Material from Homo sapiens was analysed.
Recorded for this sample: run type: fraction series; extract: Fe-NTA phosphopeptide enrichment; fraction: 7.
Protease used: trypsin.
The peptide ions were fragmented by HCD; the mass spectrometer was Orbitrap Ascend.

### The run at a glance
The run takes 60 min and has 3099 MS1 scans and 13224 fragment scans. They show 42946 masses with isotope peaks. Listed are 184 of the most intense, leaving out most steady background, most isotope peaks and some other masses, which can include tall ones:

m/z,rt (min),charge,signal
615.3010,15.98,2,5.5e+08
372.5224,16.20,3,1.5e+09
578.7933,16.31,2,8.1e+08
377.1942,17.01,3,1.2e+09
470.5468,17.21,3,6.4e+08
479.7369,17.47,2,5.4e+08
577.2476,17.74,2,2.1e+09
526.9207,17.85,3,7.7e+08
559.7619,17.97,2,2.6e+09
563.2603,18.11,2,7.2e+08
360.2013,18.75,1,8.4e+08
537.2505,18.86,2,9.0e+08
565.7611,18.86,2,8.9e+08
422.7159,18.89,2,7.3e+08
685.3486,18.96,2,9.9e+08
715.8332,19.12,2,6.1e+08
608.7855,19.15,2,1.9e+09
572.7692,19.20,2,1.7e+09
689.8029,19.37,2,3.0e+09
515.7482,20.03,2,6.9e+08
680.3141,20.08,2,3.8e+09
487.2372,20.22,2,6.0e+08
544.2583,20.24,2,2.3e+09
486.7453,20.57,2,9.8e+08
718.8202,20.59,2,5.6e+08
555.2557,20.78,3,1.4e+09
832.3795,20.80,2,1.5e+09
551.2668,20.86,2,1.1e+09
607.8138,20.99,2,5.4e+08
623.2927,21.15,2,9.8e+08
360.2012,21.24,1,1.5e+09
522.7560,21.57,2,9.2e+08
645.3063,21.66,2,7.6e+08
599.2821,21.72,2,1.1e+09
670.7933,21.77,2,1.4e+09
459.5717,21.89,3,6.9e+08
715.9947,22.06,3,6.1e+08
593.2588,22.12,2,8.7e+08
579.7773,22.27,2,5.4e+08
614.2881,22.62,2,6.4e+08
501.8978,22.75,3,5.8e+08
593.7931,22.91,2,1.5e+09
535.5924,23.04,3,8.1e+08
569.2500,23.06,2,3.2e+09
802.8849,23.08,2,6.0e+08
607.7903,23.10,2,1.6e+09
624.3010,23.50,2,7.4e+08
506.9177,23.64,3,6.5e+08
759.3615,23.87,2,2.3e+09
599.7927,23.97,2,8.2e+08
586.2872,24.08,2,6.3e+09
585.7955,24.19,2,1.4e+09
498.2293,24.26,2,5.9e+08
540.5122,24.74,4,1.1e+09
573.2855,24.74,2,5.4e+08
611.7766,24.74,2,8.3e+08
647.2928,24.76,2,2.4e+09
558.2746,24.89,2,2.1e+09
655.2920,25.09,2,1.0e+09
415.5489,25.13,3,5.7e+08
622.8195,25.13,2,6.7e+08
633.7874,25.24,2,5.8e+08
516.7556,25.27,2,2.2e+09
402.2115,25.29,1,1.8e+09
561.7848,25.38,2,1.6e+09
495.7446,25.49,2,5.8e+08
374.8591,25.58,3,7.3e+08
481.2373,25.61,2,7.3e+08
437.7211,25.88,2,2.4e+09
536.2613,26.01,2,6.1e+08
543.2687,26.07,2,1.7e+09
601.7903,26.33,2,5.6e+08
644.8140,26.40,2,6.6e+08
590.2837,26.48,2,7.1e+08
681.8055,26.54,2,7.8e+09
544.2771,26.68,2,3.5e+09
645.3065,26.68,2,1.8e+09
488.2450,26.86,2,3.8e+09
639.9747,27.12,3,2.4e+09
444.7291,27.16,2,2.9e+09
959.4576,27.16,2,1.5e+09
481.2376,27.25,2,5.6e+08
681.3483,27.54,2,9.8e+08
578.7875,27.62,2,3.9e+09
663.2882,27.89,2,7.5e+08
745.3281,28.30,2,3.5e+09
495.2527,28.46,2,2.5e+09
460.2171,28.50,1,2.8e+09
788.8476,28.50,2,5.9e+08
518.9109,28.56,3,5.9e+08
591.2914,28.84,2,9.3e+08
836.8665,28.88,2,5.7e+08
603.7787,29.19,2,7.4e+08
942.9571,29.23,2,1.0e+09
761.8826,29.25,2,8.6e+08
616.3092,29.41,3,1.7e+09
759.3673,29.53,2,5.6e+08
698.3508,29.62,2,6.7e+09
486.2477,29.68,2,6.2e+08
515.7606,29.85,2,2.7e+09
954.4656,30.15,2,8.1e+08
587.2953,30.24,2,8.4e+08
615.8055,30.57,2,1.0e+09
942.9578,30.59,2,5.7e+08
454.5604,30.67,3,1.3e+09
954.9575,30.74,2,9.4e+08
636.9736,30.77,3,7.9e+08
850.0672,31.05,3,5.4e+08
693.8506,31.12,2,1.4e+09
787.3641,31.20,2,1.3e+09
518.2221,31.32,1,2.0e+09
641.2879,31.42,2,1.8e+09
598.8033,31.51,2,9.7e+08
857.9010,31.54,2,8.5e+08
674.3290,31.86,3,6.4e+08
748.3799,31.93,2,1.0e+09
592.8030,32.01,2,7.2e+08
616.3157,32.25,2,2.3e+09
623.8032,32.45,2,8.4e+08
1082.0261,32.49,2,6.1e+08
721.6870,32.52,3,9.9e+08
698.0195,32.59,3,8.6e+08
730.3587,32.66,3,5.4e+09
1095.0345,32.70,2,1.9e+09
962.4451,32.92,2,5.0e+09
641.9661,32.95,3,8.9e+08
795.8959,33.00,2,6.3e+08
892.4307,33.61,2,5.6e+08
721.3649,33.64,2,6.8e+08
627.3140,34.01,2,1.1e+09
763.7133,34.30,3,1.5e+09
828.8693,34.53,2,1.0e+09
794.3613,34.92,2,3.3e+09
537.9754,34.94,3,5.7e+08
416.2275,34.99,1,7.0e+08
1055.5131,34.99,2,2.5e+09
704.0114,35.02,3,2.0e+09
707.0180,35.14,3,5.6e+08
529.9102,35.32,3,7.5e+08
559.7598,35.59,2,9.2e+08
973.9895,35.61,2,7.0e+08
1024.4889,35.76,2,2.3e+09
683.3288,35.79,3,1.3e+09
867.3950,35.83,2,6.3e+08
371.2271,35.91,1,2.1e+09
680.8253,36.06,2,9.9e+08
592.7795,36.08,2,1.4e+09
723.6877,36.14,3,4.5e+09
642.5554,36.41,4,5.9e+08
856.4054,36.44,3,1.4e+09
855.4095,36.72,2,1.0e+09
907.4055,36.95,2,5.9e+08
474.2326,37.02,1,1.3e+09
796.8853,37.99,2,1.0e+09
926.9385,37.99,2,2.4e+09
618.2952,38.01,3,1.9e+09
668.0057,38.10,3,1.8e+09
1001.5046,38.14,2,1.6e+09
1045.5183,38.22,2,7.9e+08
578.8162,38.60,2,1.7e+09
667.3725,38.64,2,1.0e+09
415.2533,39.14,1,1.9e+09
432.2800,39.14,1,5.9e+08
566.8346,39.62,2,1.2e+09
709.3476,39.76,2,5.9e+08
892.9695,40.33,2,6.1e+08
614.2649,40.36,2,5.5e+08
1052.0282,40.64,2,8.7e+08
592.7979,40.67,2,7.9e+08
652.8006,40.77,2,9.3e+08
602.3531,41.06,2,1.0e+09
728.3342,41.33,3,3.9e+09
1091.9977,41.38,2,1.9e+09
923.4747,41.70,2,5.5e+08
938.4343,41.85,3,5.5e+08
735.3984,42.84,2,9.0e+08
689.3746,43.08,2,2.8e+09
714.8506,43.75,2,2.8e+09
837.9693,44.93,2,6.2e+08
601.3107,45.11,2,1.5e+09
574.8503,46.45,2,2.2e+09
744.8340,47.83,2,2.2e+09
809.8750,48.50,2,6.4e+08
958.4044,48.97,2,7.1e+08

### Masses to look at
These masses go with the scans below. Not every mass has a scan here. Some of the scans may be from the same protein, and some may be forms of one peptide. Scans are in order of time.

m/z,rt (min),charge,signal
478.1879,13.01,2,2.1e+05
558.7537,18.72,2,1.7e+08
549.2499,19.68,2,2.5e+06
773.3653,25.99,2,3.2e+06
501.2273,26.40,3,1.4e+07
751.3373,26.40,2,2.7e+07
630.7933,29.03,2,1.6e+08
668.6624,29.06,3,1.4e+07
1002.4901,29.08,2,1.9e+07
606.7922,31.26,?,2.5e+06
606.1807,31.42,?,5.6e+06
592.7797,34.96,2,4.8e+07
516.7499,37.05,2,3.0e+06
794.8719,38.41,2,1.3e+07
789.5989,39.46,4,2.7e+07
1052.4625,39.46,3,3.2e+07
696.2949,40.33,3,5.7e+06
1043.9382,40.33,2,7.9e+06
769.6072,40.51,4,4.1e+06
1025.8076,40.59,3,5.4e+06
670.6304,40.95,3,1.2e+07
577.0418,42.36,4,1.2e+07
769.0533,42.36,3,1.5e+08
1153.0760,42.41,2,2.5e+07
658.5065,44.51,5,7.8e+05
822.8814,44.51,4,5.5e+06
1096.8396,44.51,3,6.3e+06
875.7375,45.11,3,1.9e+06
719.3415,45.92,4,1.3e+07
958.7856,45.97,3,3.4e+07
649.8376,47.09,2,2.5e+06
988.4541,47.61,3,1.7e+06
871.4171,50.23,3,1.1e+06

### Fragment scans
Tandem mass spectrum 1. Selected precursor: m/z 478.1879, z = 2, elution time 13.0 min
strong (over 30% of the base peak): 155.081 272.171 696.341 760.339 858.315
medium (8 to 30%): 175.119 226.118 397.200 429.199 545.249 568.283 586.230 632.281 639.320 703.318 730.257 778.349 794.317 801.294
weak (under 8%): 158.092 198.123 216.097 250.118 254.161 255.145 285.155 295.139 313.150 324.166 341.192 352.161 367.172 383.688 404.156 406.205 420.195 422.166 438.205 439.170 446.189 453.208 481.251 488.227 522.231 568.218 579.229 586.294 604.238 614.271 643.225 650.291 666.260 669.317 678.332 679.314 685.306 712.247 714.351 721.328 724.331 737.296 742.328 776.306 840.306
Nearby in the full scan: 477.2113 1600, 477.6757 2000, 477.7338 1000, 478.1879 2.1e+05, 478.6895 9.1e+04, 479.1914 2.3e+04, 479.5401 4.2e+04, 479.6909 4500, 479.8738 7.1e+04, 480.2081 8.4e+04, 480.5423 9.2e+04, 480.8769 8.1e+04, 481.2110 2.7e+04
Ranking:
* (ac)-IPPS(ph)S(ph)PR (very weak)
Source protein: SH3 and cysteine-rich domain-containing protein (STAC, Q99469), if the peptide is right
Labelled peaks:
y1-NH3 158.092
y1 175.119
y2-H2O 254.161
y2-NH3 255.145
y2 272.171
y3-H3PO4 341.192
precursor-H3PO4 2+ 429.199
y3 439.170
b5-H3PO4 586.230

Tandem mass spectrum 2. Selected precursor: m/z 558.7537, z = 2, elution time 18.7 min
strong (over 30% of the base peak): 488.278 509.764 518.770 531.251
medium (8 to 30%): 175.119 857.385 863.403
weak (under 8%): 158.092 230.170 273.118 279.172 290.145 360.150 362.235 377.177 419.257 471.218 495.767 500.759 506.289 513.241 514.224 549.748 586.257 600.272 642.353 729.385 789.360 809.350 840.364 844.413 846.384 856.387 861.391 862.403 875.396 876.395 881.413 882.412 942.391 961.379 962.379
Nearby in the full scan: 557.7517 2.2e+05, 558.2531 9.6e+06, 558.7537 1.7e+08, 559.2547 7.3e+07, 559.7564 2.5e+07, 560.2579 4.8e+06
Ranking:
* (tmtpro)-GGS(ph)PGSDR (very strong)
Source protein: Putative Polycomb group protein ASXL2 (ASXL2, Q76L83)
Labelled peaks:
y1-NH3 158.092
y1 175.119
y2-NH3 273.118
y2 290.145
y3-NH3 360.150
b1 362.235
y3 377.177
b2 419.257
b3-H3PO4 488.278
precursor-H3PO4 2+ 509.764
y5-H2O 513.241
y5-NH3 514.224
y5 531.251
precursor-H2O 2+ 549.748
b3 586.257
y6-H3PO4 600.272
b5-H3PO4 642.353
b6-H3PO4 729.385
b6-H2O 809.350
b7-H3PO4 844.413
b7 942.391

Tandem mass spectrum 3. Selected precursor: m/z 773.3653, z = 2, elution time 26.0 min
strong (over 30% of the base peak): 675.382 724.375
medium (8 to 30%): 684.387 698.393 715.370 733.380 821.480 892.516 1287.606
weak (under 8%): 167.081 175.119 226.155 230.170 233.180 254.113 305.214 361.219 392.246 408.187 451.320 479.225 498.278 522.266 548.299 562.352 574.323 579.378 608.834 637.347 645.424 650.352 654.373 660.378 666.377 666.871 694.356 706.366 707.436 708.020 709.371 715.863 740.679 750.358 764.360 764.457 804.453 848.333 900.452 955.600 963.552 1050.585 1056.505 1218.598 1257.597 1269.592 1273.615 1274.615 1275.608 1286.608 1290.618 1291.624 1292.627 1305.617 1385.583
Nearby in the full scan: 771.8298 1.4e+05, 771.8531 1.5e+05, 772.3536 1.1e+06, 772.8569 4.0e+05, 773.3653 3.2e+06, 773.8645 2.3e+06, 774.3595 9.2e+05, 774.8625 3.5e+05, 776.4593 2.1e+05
Ranking:
* (tmtpro)-SSS(ph)SDSIHSVR (weak)
* (tmtpro)-SS(ph)SSDSIHSVR (weak)
The peaks do not settle the modification site.
Source protein: Protein phosphatase Slingshot homolog 1 (SSH1, Q8WYL5)
Labelled peaks for the leading candidate:
y1 175.119
tag ion 305.214
y3 361.219
b1 392.246
y4 498.278
b3-H3PO4 548.299
y6 698.393
precursor-H3PO4 2+ 724.375
b5-H3PO4 750.358
precursor-H2O 2+ 764.360
b5 848.333
y8 900.452
y10-H3PO4 1056.505

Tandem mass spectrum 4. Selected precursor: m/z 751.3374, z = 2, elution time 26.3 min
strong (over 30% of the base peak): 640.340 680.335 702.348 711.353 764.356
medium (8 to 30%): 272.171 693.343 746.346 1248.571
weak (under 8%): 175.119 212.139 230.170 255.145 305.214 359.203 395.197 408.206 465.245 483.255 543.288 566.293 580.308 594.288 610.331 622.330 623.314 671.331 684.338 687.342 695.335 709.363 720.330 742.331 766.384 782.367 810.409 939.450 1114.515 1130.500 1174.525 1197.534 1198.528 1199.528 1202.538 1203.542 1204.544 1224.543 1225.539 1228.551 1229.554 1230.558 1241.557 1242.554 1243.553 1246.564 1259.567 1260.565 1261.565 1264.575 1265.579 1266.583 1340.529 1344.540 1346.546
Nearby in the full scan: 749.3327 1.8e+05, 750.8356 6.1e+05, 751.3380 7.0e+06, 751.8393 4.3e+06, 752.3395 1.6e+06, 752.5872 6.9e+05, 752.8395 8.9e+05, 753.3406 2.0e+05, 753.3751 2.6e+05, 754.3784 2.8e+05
Ranking:
* (tmtpro)-C(cam)ETS(ph)PPSSPR (very strong)
Source protein: Liprin-alpha-1 (PPFIA1, Q13136) (or a close relative)
Labelled peaks:
y1 175.119
y2-NH3 255.145
y2 272.171
tag ion 305.214
y3 359.203
b1 465.245
y5 543.288
a2 566.293
b2 594.288
y6-H2O 622.330
y6-NH3 623.314
y6 640.340
b3 695.335
precursor-H3PO4 2+ 702.348
y7-H3PO4 709.363
precursor-H2O 2+ 742.331
b4-H3PO4 764.356
y8-H3PO4 810.409
y9-H3PO4 939.450

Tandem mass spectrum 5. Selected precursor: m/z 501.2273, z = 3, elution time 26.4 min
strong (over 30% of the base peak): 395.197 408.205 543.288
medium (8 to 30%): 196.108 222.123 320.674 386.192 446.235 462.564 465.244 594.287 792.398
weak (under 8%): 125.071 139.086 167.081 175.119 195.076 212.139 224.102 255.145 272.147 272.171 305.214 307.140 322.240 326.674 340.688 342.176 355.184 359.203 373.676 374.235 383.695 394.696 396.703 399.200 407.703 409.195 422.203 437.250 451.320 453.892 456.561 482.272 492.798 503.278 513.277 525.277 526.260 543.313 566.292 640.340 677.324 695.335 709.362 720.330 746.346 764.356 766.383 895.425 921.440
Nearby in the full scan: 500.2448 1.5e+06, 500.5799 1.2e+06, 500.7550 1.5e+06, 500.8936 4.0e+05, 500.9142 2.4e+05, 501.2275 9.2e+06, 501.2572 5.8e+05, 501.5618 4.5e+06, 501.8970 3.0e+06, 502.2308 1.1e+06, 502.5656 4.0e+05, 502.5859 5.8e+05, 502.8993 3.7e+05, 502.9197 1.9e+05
Same neutral mass as scan 4, in a different charge state and at about the same time. Recurring here: scan 4's b1, b2, b3, y1, y2, y3, y5 and y6.
Ranking:
* (tmtpro)-C(cam)ETS(ph)PPSSPR (very strong)
Source protein: Liprin-alpha-1 (PPFIA1, Q13136) (or a close relative)
Labelled peaks:
y1 175.119
y2-NH3 255.145
y5 2+ 272.147
y2 272.171
tag ion 305.214
y6 2+ 320.674
y3-NH3 342.176
y7-H3PO4 2+ 355.184
y3 359.203
a1 437.250
y4 446.235
b1 465.244
y5-H2O 525.277
y5-NH3 526.260
y5 543.288
a2 566.292
b2 594.287
y6 640.340
b3-H2O 677.324
b3 695.335
y7-H3PO4 709.362
b4-H3PO4 764.356

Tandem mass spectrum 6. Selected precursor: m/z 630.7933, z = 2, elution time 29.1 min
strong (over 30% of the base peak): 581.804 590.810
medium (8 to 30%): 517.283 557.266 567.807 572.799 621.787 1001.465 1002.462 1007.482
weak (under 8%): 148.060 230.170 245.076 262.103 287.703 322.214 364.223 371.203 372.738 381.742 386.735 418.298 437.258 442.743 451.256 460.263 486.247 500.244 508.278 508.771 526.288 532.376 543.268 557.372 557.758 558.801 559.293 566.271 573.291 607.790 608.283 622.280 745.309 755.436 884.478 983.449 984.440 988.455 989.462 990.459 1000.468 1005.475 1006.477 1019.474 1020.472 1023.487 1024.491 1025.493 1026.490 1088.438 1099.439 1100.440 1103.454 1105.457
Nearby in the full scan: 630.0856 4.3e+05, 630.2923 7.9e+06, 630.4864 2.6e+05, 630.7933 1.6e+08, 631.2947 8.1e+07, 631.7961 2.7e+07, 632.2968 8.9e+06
Ranking:
* (tmtpro)-LRS(ph)EENE (very strong)
Source protein: Large ribosomal subunit protein eL32 (RPL32, P62910)
Labelled peaks:
y1 148.060
y2-NH3 245.076
y2 262.103
b4-H3PO4 2+ 386.735
b1 418.298
b5-H3PO4 2+ 451.256
b5 2+ 500.244
b6-H3PO4 2+ 508.278
b6 2+ 557.266
b2-NH3 557.372
precursor-H3PO4 2+ 581.804
precursor-H2O 2+ 621.787
precursor-NH3 2+ 622.280
y6-H3PO4 745.309

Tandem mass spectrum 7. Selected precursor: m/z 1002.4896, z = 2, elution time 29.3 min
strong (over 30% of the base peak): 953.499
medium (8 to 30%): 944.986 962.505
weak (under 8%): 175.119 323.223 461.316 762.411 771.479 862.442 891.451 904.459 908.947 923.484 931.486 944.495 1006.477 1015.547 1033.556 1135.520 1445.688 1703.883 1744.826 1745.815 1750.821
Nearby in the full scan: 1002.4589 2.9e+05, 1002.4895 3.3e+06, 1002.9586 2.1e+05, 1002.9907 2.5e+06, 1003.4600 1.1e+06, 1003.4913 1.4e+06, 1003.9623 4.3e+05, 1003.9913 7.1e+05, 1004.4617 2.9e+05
Ranking:
* (tmtpro)-RQLS(ph)EDETTTQGVR (strong)
Source protein: NHS-like protein 2 (NHSL2, Q5HYW2)
Labelled peaks:
y1 175.119
b1 461.316
y7 762.411
b4-H3PO4 771.479
y8 891.451
precursor-H3PO4 2+ 953.499
y9 1006.477
b6-H3PO4 1015.547
y10 1135.520
y13-H3PO4 1445.688

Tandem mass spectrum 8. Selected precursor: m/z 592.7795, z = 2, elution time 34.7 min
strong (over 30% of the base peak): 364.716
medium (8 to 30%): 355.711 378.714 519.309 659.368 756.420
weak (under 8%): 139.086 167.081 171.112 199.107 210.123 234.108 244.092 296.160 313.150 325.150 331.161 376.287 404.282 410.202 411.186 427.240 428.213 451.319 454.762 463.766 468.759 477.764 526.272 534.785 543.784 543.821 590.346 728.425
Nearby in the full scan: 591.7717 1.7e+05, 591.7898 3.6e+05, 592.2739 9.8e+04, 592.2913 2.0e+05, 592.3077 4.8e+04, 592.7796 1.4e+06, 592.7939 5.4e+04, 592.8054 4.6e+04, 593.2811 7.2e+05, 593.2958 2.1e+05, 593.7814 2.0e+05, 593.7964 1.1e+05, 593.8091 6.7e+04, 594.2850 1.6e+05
Ranking:
* (tmtpro)-VDAS(ph)PPTN (very strong)
Source protein: T-complex protein 11-like protein 2 (TCP11L2, Q8N4U5)
Labelled peaks:
y2 234.108
internal PPT 296.160
y3-H2O 313.150
y3 331.161
a1 376.287
b1 404.282
y4-H2O 410.202
y4-NH3 411.186
y4 428.213
b2 519.309
b3 590.346
b4-H3PO4 659.368
b5-H3PO4 756.420

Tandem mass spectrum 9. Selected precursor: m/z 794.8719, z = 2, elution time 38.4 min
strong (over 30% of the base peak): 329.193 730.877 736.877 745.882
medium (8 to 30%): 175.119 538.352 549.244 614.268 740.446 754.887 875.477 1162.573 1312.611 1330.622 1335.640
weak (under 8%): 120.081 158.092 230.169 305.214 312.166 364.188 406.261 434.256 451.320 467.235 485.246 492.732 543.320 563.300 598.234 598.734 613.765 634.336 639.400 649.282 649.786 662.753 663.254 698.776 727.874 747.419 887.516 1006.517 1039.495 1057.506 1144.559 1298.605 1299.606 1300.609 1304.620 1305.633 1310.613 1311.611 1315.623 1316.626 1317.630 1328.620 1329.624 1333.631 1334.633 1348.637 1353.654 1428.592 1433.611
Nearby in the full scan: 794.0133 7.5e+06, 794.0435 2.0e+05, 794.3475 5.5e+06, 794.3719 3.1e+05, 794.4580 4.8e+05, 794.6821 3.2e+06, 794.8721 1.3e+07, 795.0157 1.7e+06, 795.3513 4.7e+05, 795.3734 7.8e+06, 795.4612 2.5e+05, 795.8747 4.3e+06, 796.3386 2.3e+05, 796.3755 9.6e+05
Ranking:
* (tmtpro)-EEALQMSS(ph)PGR (strong)
* (tmtpro)-EEALQMS(ph)SPGR (very weak)
The peaks do not settle the modification site.
Source protein: Putative Polycomb group protein ASXL2 (ASXL2, Q76L83)
Labelled peaks for the leading candidate:
y1-NH3 158.092
y1 175.119
tag ion 305.214
y3-NH3 312.166
y3 329.193
a1 406.261
b1 434.256
y5-H3PO4 485.246
b2 563.300
b3 634.336
precursor-H3PO4 2+ 745.882
b4 747.419
b5 875.477
b6 1006.517
y10-H3PO4 1057.506
b8-H3PO4 1162.573

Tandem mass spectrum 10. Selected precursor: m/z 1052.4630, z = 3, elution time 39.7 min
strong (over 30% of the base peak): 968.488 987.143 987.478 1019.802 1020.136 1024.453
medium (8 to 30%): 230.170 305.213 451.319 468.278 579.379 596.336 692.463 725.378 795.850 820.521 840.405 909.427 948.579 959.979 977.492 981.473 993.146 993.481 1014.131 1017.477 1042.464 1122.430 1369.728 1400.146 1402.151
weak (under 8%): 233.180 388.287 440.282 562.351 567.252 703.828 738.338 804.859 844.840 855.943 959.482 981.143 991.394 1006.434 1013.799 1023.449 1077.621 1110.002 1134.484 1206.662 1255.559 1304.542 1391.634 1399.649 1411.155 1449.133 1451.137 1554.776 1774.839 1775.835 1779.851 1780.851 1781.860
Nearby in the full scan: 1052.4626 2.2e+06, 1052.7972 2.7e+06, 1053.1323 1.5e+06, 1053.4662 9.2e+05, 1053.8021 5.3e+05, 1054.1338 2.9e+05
Ranking:
* (tmtpro)-YQEDS(ph)DPERS(ph)DYEEQQLQK(tmtpro) (very strong)
Source protein: RNA demethylase ALKBH5 (ALKBH5, Q6P6C2)
Labelled peaks:
tag ion 305.213
a1 440.282
y1 451.319
b1 468.278
y2-NH3 562.351
y2 579.379
b2 596.336
y3 692.463
b9-H3PO4 2+ 703.828
b3 725.378
y4 820.521
b4 840.405
b11-H3PO4 2+ 844.840
b5-H3PO4 909.427
y5 948.579
y13-H3PO4 2+ 968.488
y13 2+ 1017.477
precursor-H3PO4 3+ 1019.802
precursor-H3PO4 3+ iso1 1020.136
b6-H3PO4 1024.453
y6 1077.621
b6 1122.430
y7 1206.662
y8 1369.728

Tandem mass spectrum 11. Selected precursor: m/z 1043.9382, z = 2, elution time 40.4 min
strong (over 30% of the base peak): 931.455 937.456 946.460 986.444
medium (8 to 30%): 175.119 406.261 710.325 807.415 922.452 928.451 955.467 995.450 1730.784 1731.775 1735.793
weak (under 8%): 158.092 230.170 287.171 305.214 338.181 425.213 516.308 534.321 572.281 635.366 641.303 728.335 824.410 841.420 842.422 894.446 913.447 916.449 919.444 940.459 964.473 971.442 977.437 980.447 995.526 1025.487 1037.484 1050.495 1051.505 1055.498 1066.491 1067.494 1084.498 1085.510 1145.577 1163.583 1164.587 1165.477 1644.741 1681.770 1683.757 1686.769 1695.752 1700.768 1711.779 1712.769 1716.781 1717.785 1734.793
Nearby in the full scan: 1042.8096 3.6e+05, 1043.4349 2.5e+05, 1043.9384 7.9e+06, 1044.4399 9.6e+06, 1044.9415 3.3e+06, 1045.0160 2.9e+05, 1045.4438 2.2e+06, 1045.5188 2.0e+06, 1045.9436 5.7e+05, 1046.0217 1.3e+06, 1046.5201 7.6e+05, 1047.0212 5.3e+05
Ranking:
* (tmtpro)-TQTGDSS(ph)SISS(ph)FSYR (moderate)
* (tmtpro)-TQTGDSS(ph)SIS(ph)SFSYR (very weak)
The peaks do not settle the modification site.
Source protein: GRIP1-associated protein 1 (GRIPAP1, Q4V328)
Labelled peaks for the leading candidate:
y1-NH3 158.092
y1 175.119
tag ion 305.214
y2 338.181
b1 406.261
y3 425.213
b2-H2O 516.308
b2 534.321
y4 572.281
b3 635.366
y5-H3PO4 641.303
y6-H3PO4 728.335
b5 807.415
y7-H3PO4 841.420
b6 894.446
y8-H3PO4 928.451
b8-H3PO4 1050.495
b8-H3PO4 iso1 1051.505
b9-H3PO4 1163.583

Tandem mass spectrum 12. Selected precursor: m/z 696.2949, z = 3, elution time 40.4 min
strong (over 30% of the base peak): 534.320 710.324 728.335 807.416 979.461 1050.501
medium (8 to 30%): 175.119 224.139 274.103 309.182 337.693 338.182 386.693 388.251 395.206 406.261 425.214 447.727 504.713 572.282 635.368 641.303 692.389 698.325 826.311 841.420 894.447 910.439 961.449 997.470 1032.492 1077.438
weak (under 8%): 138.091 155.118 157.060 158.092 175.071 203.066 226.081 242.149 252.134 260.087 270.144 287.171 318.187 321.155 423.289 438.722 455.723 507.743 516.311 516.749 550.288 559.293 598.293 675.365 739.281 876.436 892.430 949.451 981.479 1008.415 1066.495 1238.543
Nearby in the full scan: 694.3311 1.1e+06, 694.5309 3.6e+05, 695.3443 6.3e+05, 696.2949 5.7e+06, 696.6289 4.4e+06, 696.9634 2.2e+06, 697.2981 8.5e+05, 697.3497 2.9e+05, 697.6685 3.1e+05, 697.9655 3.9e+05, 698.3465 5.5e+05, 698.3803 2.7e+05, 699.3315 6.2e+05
Ranking:
* (tmtpro)-TQTGDSSS(ph)ISS(ph)FSYR (strong)
Source protein: GRIP1-associated protein 1 (GRIPAP1, Q4V328)
Labelled peaks:
internal SS-H2O 157.060
y1-NH3 158.092
internal SS 175.071
y1 175.119
internal DS 203.066
internal GDS 260.087
internal TGD 274.103
y2-NH3 321.155
y2 338.182
b1 406.261
y3 425.214
y8-H3PO4 2+ 504.713
b2-H2O 516.311
b2 534.320
y4 572.282
b3 635.368
y5-H3PO4 641.303
b4-NH3 675.365
b4 692.389
y6-H3PO4 728.335
y5 739.281
b5 807.416
y6 826.311
y7-H3PO4 841.420
b6-H2O 876.436
b6 894.447
b7 981.479
y8-H3PO4 1008.415
b8-H3PO4 1050.501

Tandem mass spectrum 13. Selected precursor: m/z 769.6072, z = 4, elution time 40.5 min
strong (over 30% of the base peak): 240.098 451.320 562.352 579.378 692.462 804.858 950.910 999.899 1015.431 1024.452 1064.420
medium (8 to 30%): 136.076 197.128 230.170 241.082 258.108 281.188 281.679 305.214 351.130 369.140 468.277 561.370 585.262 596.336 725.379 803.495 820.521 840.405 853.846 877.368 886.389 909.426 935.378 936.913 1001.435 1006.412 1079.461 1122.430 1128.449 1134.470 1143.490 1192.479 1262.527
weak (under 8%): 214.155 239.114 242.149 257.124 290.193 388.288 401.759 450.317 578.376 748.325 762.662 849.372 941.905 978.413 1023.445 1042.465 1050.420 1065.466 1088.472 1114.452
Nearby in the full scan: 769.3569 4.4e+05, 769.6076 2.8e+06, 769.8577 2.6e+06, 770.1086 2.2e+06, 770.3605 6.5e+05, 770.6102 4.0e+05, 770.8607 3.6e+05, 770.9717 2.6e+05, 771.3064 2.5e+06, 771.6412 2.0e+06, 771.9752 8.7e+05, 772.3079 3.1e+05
Relative to scan 10, this peptide measures about 79.97 Da lighter. Shared peaks include that scan's b2, b3, b4, b6, y1, y2, y3 and y4.
Ranking:
* (tmtpro)-YQEDS(ph)DPERSDYEEQQLQK(tmtpro) (strong)
* (tmtpro)-YQEDSDPERS(ph)DYEEQQLQK(tmtpro) (very weak)
The peaks do not settle the modification site.
Source protein: RNA demethylase ALKBH5 (ALKBH5, Q6P6C2)
Labelled peaks for the leading candidate:
imm(Y) 136.076
internal QL-CO 214.155
internal QE-H2O 240.098
internal QL 242.149
internal QQ 257.124
internal QE 258.108
y2-NH3 2+ 281.679
y2 2+ 290.193
tag ion 305.214
y1 451.320
b1 468.277
y2-H2O 561.370
y2-NH3 562.352
y2 579.378
internal PERSD 585.262
b2 596.336
y3 692.462
b3 725.379
internal PERSDY 748.325
y4-NH3 803.495
b11-H3PO4 2+ 804.858
y4 820.521
b4 840.405
b11 2+ 853.846
b12-H3PO4 2+ 886.389
b5-H3PO4 909.426
b12 2+ 935.378
b13-H3PO4 2+ 950.910
b13 2+ 999.899
b14-H3PO4 2+ 1015.431
b6-H3PO4 1024.452
b14 2+ 1064.420
b15-H3PO4 2+ 1079.461
b6 1122.430
b15 2+ 1128.449
b16-H3PO4 2+ 1143.490
b16 2+ 1192.479

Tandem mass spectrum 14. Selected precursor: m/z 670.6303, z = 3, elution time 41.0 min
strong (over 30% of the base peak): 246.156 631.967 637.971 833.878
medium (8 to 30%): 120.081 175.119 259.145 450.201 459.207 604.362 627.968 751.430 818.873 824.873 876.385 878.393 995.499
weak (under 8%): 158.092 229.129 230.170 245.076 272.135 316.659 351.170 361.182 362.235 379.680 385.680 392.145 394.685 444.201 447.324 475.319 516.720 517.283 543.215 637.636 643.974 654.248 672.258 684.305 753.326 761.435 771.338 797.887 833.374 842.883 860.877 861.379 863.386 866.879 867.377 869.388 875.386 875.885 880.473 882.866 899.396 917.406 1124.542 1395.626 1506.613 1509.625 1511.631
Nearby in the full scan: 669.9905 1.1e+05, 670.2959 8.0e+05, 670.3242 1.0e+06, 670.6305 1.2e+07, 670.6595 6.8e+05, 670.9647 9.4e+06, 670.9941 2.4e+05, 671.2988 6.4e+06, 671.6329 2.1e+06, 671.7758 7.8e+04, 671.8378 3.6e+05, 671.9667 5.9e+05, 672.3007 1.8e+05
Ranking:
* (tmtpro)-GIEFEDESS(ph)DRDAR (strong)
* (tmtpro)-GIEFEDES(ph)SDRDAR (very weak)
The peaks do not settle the modification site.
Source protein: Soluble lamin-associated protein of 75 kDa (FAM169A, Q9Y6X4)
Labelled peaks for the leading candidate:
imm(F) 120.081
y1-NH3 158.092
y1 175.119
y2-NH3 229.129
internal ED 245.076
y2 246.156
y4 2+ 259.145
internal DR 272.135
y5 2+ 316.659
y6-H3PO4 2+ 351.170
y3 361.182
b1 362.235
internal FED 392.145
y7-H3PO4 2+ 394.685
a2 447.324
y8-H3PO4 2+ 459.207
b2 475.319
y9-H3PO4 2+ 516.720
y4 517.283
b3 604.362
precursor-H3PO4 3+ 637.971
b4 751.430
b12-H3PO4 2+ 833.878
b5 880.473
b12 2+ 882.866
y8-H3PO4 917.406
b6 995.499
b7 1124.542
b10-H3PO4 1395.626

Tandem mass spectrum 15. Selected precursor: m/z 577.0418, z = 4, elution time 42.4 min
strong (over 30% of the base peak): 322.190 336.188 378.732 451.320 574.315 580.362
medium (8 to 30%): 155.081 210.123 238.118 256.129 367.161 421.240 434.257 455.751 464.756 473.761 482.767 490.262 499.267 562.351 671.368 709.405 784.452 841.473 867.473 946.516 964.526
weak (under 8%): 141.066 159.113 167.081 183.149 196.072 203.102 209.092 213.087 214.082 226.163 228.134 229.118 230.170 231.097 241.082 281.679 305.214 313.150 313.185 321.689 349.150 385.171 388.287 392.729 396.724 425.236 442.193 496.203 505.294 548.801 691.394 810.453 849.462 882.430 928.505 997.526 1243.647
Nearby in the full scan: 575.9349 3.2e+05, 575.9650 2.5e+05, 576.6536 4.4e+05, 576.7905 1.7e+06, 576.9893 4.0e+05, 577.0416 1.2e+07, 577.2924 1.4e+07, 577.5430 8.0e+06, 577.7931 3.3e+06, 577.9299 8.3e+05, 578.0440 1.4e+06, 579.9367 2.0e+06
Ranking:
* (tmtpro)-EAS(ph)PLGSSVEPGTEEK(tmtpro) (very strong)
Source protein: NHS-like protein 2 (NHSL2, Q5HYW2)
Labelled peaks:
internal PG 155.081
internal TE-CO 203.102
internal TE-H2O 213.087
y1 2+ 226.163
internal VE 229.118
internal TE 231.097
internal PGT-H2O 238.118
internal PGT 256.129
y2-H2O 2+ 281.679
tag ion 305.214
internal EPGT 385.171
y4-H2O 2+ 396.724
y5-H2O 2+ 425.236
b1 434.257
y1 451.320
y6-H2O 2+ 473.761
y6 2+ 482.767
b2 505.294
y2-H2O 562.351
b3-H3PO4 574.315
y2 580.362
b4-H3PO4 671.368
y3-H2O 691.394
y3 709.405
b5-H3PO4 784.452
y4 810.453
b6-H3PO4 841.473
y5-H2O 849.462
y5 867.473
b5 882.430
b7-H3PO4 928.505
y6-H2O 946.516
y6 964.526
b10-H3PO4 1243.647

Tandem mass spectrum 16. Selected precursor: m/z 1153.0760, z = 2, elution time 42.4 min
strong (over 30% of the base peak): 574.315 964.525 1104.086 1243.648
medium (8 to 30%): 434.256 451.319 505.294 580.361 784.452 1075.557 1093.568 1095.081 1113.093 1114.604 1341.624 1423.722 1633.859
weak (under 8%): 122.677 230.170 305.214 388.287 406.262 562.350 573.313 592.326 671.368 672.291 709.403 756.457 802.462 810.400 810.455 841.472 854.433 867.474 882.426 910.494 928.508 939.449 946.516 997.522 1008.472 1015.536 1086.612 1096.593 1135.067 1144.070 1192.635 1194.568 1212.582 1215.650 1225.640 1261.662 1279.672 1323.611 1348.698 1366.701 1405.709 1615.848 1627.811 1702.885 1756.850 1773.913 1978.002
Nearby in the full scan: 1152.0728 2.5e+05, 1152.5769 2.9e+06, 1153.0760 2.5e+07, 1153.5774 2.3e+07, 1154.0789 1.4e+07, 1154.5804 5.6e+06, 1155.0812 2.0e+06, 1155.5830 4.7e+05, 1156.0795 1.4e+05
Same neutral mass as scan 15, at another charge and at about the same time. The peaks in common include scan 15's b2, b5, y1, y2, y3, y4, y5 and y6.
Ranking:
* (tmtpro)-EAS(ph)PLGSSVEPGTEEK(tmtpro) (very strong)
Source protein: NHS-like protein 2 (NHSL2, Q5HYW2)
Labelled peaks:
tag ion 305.214
a1 406.262
b1 434.256
y1 451.319
b2 505.294
y2-H2O 562.350
b3-H3PO4 574.315
y2 580.361
b4-H3PO4 671.368
b3 672.291
y3 709.403
b5-H3PO4 784.452
y4 810.455
b6-H3PO4 841.472
a5 854.433
y5 867.474
b5 882.426
b7-H3PO4 928.508
b6 939.449
y6-H2O 946.516
y6 964.525
b7-H2O 1008.472
b8-H3PO4 1015.536
y7-H2O 1075.557
y7 1093.568
precursor-H3PO4 2+ 1104.086
b9-H3PO4 1114.604
precursor-H2O 2+ 1144.070
y8 1192.635
b9-H2O 1194.568
b9 1212.582
b10-H3PO4 1243.648
y9-H2O 1261.662
y9 1279.672
b10-H2O 1323.611
b10 1341.624
y10-H2O 1348.698
y10 1366.701
y11-H2O 1405.709
y11 1423.722
y13-H2O 1615.848
b14-H3PO4 1627.811
y13 1633.859
y14-H3PO4 1702.885
b15-H3PO4 1756.850
y15-H3PO4 1773.913

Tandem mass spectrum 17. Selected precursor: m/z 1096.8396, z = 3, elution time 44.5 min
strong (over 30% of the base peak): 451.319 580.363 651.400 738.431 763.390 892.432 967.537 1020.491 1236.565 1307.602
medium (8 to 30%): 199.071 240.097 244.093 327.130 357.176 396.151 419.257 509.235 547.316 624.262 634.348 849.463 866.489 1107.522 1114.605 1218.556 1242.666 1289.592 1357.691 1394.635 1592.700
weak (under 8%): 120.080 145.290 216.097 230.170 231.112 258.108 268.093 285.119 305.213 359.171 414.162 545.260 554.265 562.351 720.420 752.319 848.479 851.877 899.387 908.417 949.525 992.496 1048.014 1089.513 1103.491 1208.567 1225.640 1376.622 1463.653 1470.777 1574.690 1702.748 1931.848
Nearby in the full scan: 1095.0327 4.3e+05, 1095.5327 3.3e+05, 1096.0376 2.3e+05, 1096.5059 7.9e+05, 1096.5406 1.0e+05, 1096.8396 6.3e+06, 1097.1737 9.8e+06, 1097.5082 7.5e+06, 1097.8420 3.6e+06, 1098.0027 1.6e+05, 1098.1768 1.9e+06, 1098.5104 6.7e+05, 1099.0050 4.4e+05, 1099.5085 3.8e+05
Ranking:
* (tmtpro)-NQSEEQSEASS(ph)EQLDQFTQSAEK(tmtpro) (strong)
* (tmtpro)-NQSEEQSEAS(ph)SEQLDQFTQSAEK(tmtpro) (very weak)
The peaks do not settle the modification site.
Source protein: Soluble lamin-associated protein of 75 kDa (FAM169A, Q9Y6X4)
Labelled peaks for the leading candidate:
imm(F) 120.080
internal QS 216.097
internal EQ-H2O 240.097
internal DQ 244.093
internal EQ 258.108
tag ion 305.213
internal QLD 357.176
b1 419.257
y1 451.319
b2 547.316
y2-H2O 562.351
y2 580.363
b3 634.348
y3 651.400
y4-H2O 720.420
y4 738.431
b4 763.390
y5-H2O 848.479
y5-NH3 849.463
y5 866.489
b5 892.432
y6-H2O 949.525
y6 967.537
a6 992.496
b6 1020.491
b7-H2O 1089.513
b7 1107.522
y7 1114.605
a8 1208.567
b8-H2O 1218.556
y8-NH3 1225.640
b8 1236.565
y8 1242.666
b9-H2O 1289.592
b9 1307.602
y9 1357.691
b10-H2O 1376.622
b10 1394.635
b11-H3PO4 1463.653
y10 1470.777
b12-H3PO4 1592.700

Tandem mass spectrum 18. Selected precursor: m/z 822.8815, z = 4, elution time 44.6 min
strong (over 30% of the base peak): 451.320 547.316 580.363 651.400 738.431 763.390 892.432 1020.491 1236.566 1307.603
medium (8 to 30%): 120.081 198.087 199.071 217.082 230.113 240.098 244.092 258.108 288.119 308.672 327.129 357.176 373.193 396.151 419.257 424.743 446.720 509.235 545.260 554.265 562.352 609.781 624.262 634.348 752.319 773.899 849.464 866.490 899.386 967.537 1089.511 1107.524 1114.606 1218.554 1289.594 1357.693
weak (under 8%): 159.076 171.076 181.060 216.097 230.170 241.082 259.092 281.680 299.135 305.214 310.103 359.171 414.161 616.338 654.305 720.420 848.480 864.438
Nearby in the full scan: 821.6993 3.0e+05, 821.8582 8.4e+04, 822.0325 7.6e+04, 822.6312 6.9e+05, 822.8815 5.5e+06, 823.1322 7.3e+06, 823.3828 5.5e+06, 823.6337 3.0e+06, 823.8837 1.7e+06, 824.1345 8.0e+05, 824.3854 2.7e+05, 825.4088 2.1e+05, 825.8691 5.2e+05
The same neutral mass as scan 17, in a different charge state and at about the same time. The peaks in common include scan 17's y1, y2, y3, y4, y5, y6, y7 and y9.
Ranking:
* (tmtpro)-NQSEEQSEASS(ph)EQLDQFTQSAEK(tmtpro) (moderate)
* (tmtpro)-NQSEEQSEAS(ph)SEQLDQFTQSAEK(tmtpro) (very weak)
The peaks do not settle the modification site.
Source protein: Soluble lamin-associated protein of 75 kDa (FAM169A, Q9Y6X4)
Labelled peaks for the leading candidate:
imm(F) 120.081
internal AS 159.076
internal QS-H2O 198.087
internal SE-H2O 199.071
internal QS 216.097
internal SE 217.082
internal TQ 230.113
internal EQ-H2O 240.098
internal EE-H2O 241.082
internal DQ 244.092
internal EQ 258.108
internal EE 259.092
y2-H2O 2+ 281.680
internal SEA 288.119
tag ion 305.214
internal QLD 357.176
b1 419.257
y5-H2O 2+ 424.743
y1 451.320
b2 547.316
y2-H2O 562.352
y2 580.363
b3-H2O 616.338
b3 634.348
y3 651.400
y4-H2O 720.420
y4 738.431
b4 763.390
y5-H2O 848.480
y5-NH3 849.464
y12 2+ 864.438
y5 866.490
b5 892.432
y6 967.537
b6 1020.491
b7-H2O 1089.511
b7 1107.524
y7 1114.606
b8-H2O 1218.554
b8 1236.566
b9-H2O 1289.594
b9 1307.603
y9 1357.693

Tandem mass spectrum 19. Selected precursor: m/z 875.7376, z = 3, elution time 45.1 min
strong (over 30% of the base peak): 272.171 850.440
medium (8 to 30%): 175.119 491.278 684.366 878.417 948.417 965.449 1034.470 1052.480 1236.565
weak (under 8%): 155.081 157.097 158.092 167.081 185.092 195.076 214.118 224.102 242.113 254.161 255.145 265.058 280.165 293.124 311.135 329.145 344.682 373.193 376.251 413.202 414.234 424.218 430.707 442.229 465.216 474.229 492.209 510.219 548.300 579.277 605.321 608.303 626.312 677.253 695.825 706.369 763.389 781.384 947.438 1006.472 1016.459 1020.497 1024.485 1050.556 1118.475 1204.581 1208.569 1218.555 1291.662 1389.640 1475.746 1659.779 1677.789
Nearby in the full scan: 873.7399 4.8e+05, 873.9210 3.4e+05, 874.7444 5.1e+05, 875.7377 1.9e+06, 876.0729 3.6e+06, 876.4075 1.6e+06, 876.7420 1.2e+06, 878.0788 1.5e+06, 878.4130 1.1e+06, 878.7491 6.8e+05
Ranking:
* (tmtpro)-ADGGTGDSSPSPGSSLPS(ph)PLSDPR (very strong)
Source protein: Protein bicaudal D homolog 2 (BICD2, Q8TD16)
Labelled peaks:
internal PG 155.081
internal SP-CO 157.097
y1-NH3 158.092
internal SP-H2O 167.081
y1 175.119
internal SP 185.092
internal SPG-H2O 224.102
internal SPG 242.113
y2-H2O 254.161
y2-NH3 255.145
internal PS(ph) 265.058
y2 272.171
internal SPGS 329.145
b1 376.251
internal PLSD 413.202
internal PGSSL 442.229
y4 474.229
b2 491.278
b3 548.300
b4 605.321
internal PS(ph)PLSD 677.253
y6 684.366
b5 706.369
b6 763.389
y8-H3PO4 850.440
b7 878.417
b8-H2O 947.438
y8 948.417
b8 965.449
a9 1024.485
b9-H2O 1034.470
y10-H3PO4 1050.556
b9 1052.480
a11 1208.569
b11-H2O 1218.555
b11 1236.565
y13-H3PO4 1291.662
y13 1389.640
y15-H3PO4 1475.746
b16-H2O 1659.779
b16 1677.789

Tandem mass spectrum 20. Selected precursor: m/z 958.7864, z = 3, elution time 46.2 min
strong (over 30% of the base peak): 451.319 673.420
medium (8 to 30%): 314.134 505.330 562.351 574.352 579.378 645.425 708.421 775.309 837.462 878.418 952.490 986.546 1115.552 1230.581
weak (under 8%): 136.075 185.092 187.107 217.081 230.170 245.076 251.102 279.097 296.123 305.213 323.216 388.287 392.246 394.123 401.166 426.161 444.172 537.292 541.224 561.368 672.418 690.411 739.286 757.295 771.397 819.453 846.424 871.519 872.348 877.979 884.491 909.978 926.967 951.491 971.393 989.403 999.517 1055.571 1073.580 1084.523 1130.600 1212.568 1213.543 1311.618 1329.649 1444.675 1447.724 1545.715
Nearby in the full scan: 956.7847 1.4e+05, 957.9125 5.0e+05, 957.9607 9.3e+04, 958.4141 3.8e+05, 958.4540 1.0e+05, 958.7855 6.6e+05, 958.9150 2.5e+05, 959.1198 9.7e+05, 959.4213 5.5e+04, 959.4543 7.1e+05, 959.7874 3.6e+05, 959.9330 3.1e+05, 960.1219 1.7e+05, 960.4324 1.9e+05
Ranking:
* (tmtpro)-SLS(ph)VPTDSGTTDVDYDEEQK(tmtpro) (very strong)
Source protein: NHS-like protein 2 (NHSL2, Q5HYW2)
Labelled peaks:
imm(Y) 136.075
internal TD 217.081
internal DE 245.076
internal DY-CO 251.102
internal DY 279.097
internal PTD-H2O 296.123
tag ion 305.213
internal PTD 314.134
b1 392.246
internal DYD 394.123
internal PTDS 401.166
y1 451.319
b2 505.330
y2-H2O 561.368
y2-NH3 562.351
b3-H3PO4 574.352
y2 579.378
b4-H3PO4 673.420
y3-H2O 690.411
y3 708.421
b4 771.397
y4-H2O 819.453
y4 837.462
b6-H3PO4 871.519
b6-H2O 951.491
y5 952.490
b7-H3PO4 986.546
b8-H3PO4 1073.580
b7 1084.523
y6 1115.552
b9-H3PO4 1130.600
y7-H2O 1212.568
y7-NH3 1213.543
y7 1230.581
b10-H2O 1311.618
y9 1444.675
b12-H3PO4 1447.724

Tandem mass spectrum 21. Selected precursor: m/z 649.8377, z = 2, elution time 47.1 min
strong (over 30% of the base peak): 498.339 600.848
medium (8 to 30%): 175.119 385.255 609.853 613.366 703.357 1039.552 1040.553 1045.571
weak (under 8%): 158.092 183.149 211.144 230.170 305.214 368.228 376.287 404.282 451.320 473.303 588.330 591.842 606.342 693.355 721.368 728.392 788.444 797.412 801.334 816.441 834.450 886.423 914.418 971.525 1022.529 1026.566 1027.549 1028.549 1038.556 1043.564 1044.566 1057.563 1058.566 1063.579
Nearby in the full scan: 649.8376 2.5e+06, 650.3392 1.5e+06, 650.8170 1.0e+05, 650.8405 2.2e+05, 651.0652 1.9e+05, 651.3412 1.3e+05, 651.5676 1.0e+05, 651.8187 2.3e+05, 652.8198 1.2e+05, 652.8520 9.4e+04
Ranking:
* (tmtpro)-VS(ph)DDIPIR (very strong)
Source protein: NMDA receptor synaptonuclear signaling and neuronal migration factor (NSMF, Q6X4W1)
Labelled peaks:
y1-NH3 158.092
y1 175.119
internal IP-CO 183.149
internal IP 211.144
tag ion 305.214
y3-NH3 368.228
a1 376.287
y3 385.255
b1 404.282
b2-H3PO4 473.303
y4 498.339
b3-H3PO4 588.330
precursor-H3PO4 2+ 600.848
y5 613.366
b4-H3PO4 703.357
y6 728.392
y7-H3PO4 797.412
b4 801.334
b5-H3PO4 816.441
a5 886.423
b5 914.418

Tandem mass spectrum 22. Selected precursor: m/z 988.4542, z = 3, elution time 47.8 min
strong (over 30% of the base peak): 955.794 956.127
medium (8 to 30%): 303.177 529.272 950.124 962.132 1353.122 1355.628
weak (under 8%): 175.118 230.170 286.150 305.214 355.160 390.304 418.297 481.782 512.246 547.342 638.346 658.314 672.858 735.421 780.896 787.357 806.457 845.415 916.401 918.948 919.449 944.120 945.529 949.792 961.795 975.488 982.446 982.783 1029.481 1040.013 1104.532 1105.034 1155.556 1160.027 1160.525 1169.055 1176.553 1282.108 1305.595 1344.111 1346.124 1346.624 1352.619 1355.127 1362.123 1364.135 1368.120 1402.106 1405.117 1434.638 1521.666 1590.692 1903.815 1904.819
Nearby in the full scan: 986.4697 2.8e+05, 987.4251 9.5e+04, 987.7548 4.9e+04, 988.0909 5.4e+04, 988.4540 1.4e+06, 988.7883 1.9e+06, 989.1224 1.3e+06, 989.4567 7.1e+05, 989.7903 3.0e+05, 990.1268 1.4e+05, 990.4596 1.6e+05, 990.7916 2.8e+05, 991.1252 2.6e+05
Ranking:
* (tmtpro)-LESTARPSES(ph)SEEFLEEEPEQR (strong)
Source protein: Soluble lamin-associated protein of 75 kDa (FAM169A, Q9Y6X4)
Labelled peaks:
y1 175.118
y2-NH3 286.150
y2 303.177
tag ion 305.214
internal PEQ 355.160
a1 390.304
b1 418.297
b6 2+ 481.782
y4-NH3 512.246
y4 529.272
b2 547.342
b9 2+ 638.346
y5 658.314
b10-H3PO4 2+ 672.858
b4 735.421
b12-H3PO4 2+ 780.896
y6 787.357
b5 806.457
b13-H3PO4 2+ 845.415
y7 916.401
b14-H3PO4 2+ 918.948
b14-H3PO4 2+ iso1 919.449
b6-NH3 945.529
precursor-H3PO4 3+ 955.794
precursor-H3PO4 3+ iso1 956.127
b15-H3PO4 2+ 975.488
precursor-H2O 3+ 982.446
precursor-NH3 3+ 982.783
y8 1029.481
b16-H3PO4 2+ 1040.013
b17-H3PO4 2+ 1104.532
b17-H3PO4 2+ iso1 1105.034
y20-H3PO4 2+ 1160.027
y20-H3PO4 2+ iso1 1160.525
b18-H3PO4 2+ 1169.055
y9 1176.553
b20-H3PO4 2+ 1282.108
y10 1305.595
b21-H3PO4 2+ 1346.124
b21-H3PO4 2+ iso1 1346.624
y11 1434.638
y12 1521.666
y13-H3PO4 1590.692
y16-H3PO4 1903.815
y16-H3PO4 iso1 1904.819

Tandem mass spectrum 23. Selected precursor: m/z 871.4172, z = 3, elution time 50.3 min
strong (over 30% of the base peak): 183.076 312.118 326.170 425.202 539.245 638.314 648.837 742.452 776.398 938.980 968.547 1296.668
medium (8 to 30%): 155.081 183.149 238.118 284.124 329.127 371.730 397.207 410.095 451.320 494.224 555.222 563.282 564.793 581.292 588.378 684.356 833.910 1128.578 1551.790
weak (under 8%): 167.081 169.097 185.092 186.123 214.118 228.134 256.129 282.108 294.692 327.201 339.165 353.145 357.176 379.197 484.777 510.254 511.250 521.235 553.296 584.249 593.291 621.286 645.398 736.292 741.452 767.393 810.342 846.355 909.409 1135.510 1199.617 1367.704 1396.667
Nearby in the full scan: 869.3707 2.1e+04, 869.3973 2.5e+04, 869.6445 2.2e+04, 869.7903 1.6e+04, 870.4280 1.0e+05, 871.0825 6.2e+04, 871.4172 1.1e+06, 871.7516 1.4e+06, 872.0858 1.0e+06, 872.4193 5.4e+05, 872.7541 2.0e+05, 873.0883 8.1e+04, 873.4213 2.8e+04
Ranking:
* (ac)-S(ph)AELNVPIDPSAPAC(cam)PEPGHK(tmtpro) (very strong)
Source protein: Protein orai-2 (ORAI2, Q96SN7)
Labelled peaks:
internal PG 155.081
internal PS-H2O 167.081
internal AP 169.097
b2-H3PO4 183.076
internal PS 185.092
internal NV-CO 186.123
internal NV 214.118
internal LN 228.134
internal PSA-H2O 238.118
internal PSA 256.129
internal EPG 284.124
y2 2+ 294.692
b3-H3PO4 312.118
internal PID 326.170
internal LNV 327.201
internal PAC(cam) 329.127
internal ELN-H2O 339.165
internal ELN 357.176
y4 2+ 371.730
b3 410.095
b4-H3PO4 425.202
y1 451.320
y6 2+ 484.777
internal PIDPS 510.254
b5-H3PO4 539.245
internal PAC(cam)PE 555.222
y7 2+ 564.793
internal PIDPSA 581.292
internal PSAPAC(cam) 584.249
y2 588.378
b6-H3PO4 638.314
y3 645.398
y9 2+ 648.837
y10 2+ 684.356
b6 736.292
y4 742.452
y12-H2O 2+ 767.393
y12 2+ 776.398
y13 2+ 833.910
y15 2+ 938.980
y6 968.547
y7 1128.578
y8 1199.617
y9 1296.668
y10 1367.704
y12 1551.790

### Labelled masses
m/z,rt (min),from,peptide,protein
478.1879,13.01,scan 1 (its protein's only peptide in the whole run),(ac)-IPPS(ph)S(ph)PR (only a guess),"STAC, if the peptide is right (rests on one peptide)"
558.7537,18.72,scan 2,(tmtpro)-GGS(ph)PGSDR,ASXL2
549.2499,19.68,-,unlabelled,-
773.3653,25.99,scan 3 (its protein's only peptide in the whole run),(tmtpro)-SSS(ph)SDSIHSVR (site uncertain),SSH1 (rests on one peptide)
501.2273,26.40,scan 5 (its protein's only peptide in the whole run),(tmtpro)-C(cam)ETS(ph)PPSSPR,PPFIA1 (or a close relative) (rests on one peptide)
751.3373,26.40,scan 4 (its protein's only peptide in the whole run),(tmtpro)-C(cam)ETS(ph)PPSSPR,PPFIA1 (or a close relative) (rests on one peptide)
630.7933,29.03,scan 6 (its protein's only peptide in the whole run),(tmtpro)-LRS(ph)EENE,RPL32 (rests on one peptide)
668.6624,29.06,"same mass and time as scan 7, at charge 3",(tmtpro)-RQLS(ph)EDETTTQGVR,NHSL2
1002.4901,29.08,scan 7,(tmtpro)-RQLS(ph)EDETTTQGVR,NHSL2
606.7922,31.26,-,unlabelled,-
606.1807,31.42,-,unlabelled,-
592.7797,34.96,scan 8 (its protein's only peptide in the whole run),(tmtpro)-VDAS(ph)PPTN,TCP11L2 (rests on one peptide)
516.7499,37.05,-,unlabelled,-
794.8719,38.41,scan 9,(tmtpro)-EEALQMSS(ph)PGR (site uncertain),ASXL2
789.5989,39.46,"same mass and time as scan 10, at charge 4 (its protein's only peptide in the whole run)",(tmtpro)-YQEDS(ph)DPERS(ph)DYEEQQLQK(tmtpro),ALKBH5 (rests on one peptide)
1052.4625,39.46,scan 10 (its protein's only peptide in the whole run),(tmtpro)-YQEDS(ph)DPERS(ph)DYEEQQLQK(tmtpro),ALKBH5 (rests on one peptide)
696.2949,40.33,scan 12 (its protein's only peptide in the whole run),(tmtpro)-TQTGDSSS(ph)ISS(ph)FSYR,GRIPAP1 (rests on one peptide)
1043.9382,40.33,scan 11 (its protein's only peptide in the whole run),(tmtpro)-TQTGDSS(ph)SISS(ph)FSYR (site uncertain),GRIPAP1 (rests on one peptide)
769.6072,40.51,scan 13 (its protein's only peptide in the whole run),(tmtpro)-YQEDS(ph)DPERSDYEEQQLQK(tmtpro) (site uncertain),ALKBH5 (rests on one peptide)
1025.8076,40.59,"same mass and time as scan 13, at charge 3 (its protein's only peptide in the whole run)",(tmtpro)-YQEDS(ph)DPERSDYEEQQLQK(tmtpro) (site uncertain),ALKBH5 (rests on one peptide)
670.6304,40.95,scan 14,(tmtpro)-GIEFEDESS(ph)DRDAR (site uncertain),FAM169A
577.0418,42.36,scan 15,(tmtpro)-EAS(ph)PLGSSVEPGTEEK(tmtpro),NHSL2
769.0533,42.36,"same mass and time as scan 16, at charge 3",(tmtpro)-EAS(ph)PLGSSVEPGTEEK(tmtpro),NHSL2
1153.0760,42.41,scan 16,(tmtpro)-EAS(ph)PLGSSVEPGTEEK(tmtpro),NHSL2
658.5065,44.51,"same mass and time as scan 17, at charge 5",(tmtpro)-NQSEEQSEASS(ph)EQLDQFTQSAEK(tmtpro) (site uncertain),FAM169A
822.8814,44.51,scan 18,(tmtpro)-NQSEEQSEASS(ph)EQLDQFTQSAEK(tmtpro) (site uncertain),FAM169A
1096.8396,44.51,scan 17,(tmtpro)-NQSEEQSEASS(ph)EQLDQFTQSAEK(tmtpro) (site uncertain),FAM169A
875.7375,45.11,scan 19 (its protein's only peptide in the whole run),(tmtpro)-ADGGTGDSSPSPGSSLPS(ph)PLSDPR,BICD2 (rests on one peptide)
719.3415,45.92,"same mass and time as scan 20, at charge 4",(tmtpro)-SLS(ph)VPTDSGTTDVDYDEEQK(tmtpro),NHSL2
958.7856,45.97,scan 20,(tmtpro)-SLS(ph)VPTDSGTTDVDYDEEQK(tmtpro),NHSL2
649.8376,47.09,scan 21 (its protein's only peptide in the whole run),(tmtpro)-VS(ph)DDIPIR,NSMF (rests on one peptide)
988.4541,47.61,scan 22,(tmtpro)-LESTARPSES(ph)SEEFLEEEPEQR,FAM169A
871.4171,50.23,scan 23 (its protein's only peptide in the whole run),(ac)-S(ph)AELNVPIDPSAPAC(cam)PEPGHK(tmtpro),ORAI2 (rests on one peptide)

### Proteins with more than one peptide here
- Scans 2 and 9: 2 peptides of Putative Polycomb group protein ASXL2 (ASXL2, Q76L83). These scans cover residues 433-443 and 712-719 of its 1435 residues.
- Scans 7, 15, 16 and 20: 3 peptides of NHS-like protein 2 (NHSL2, Q5HYW2). These scans cover residues 192-205, 498-517 and 1070-1085 of its 1225 residues.
- Scans 14, 17, 18 and 22: 3 peptides of Soluble lamin-associated protein of 75 kDa (FAM169A, Q9Y6X4). These scans cover residues 369-404 and 609-631 of its 670 residues.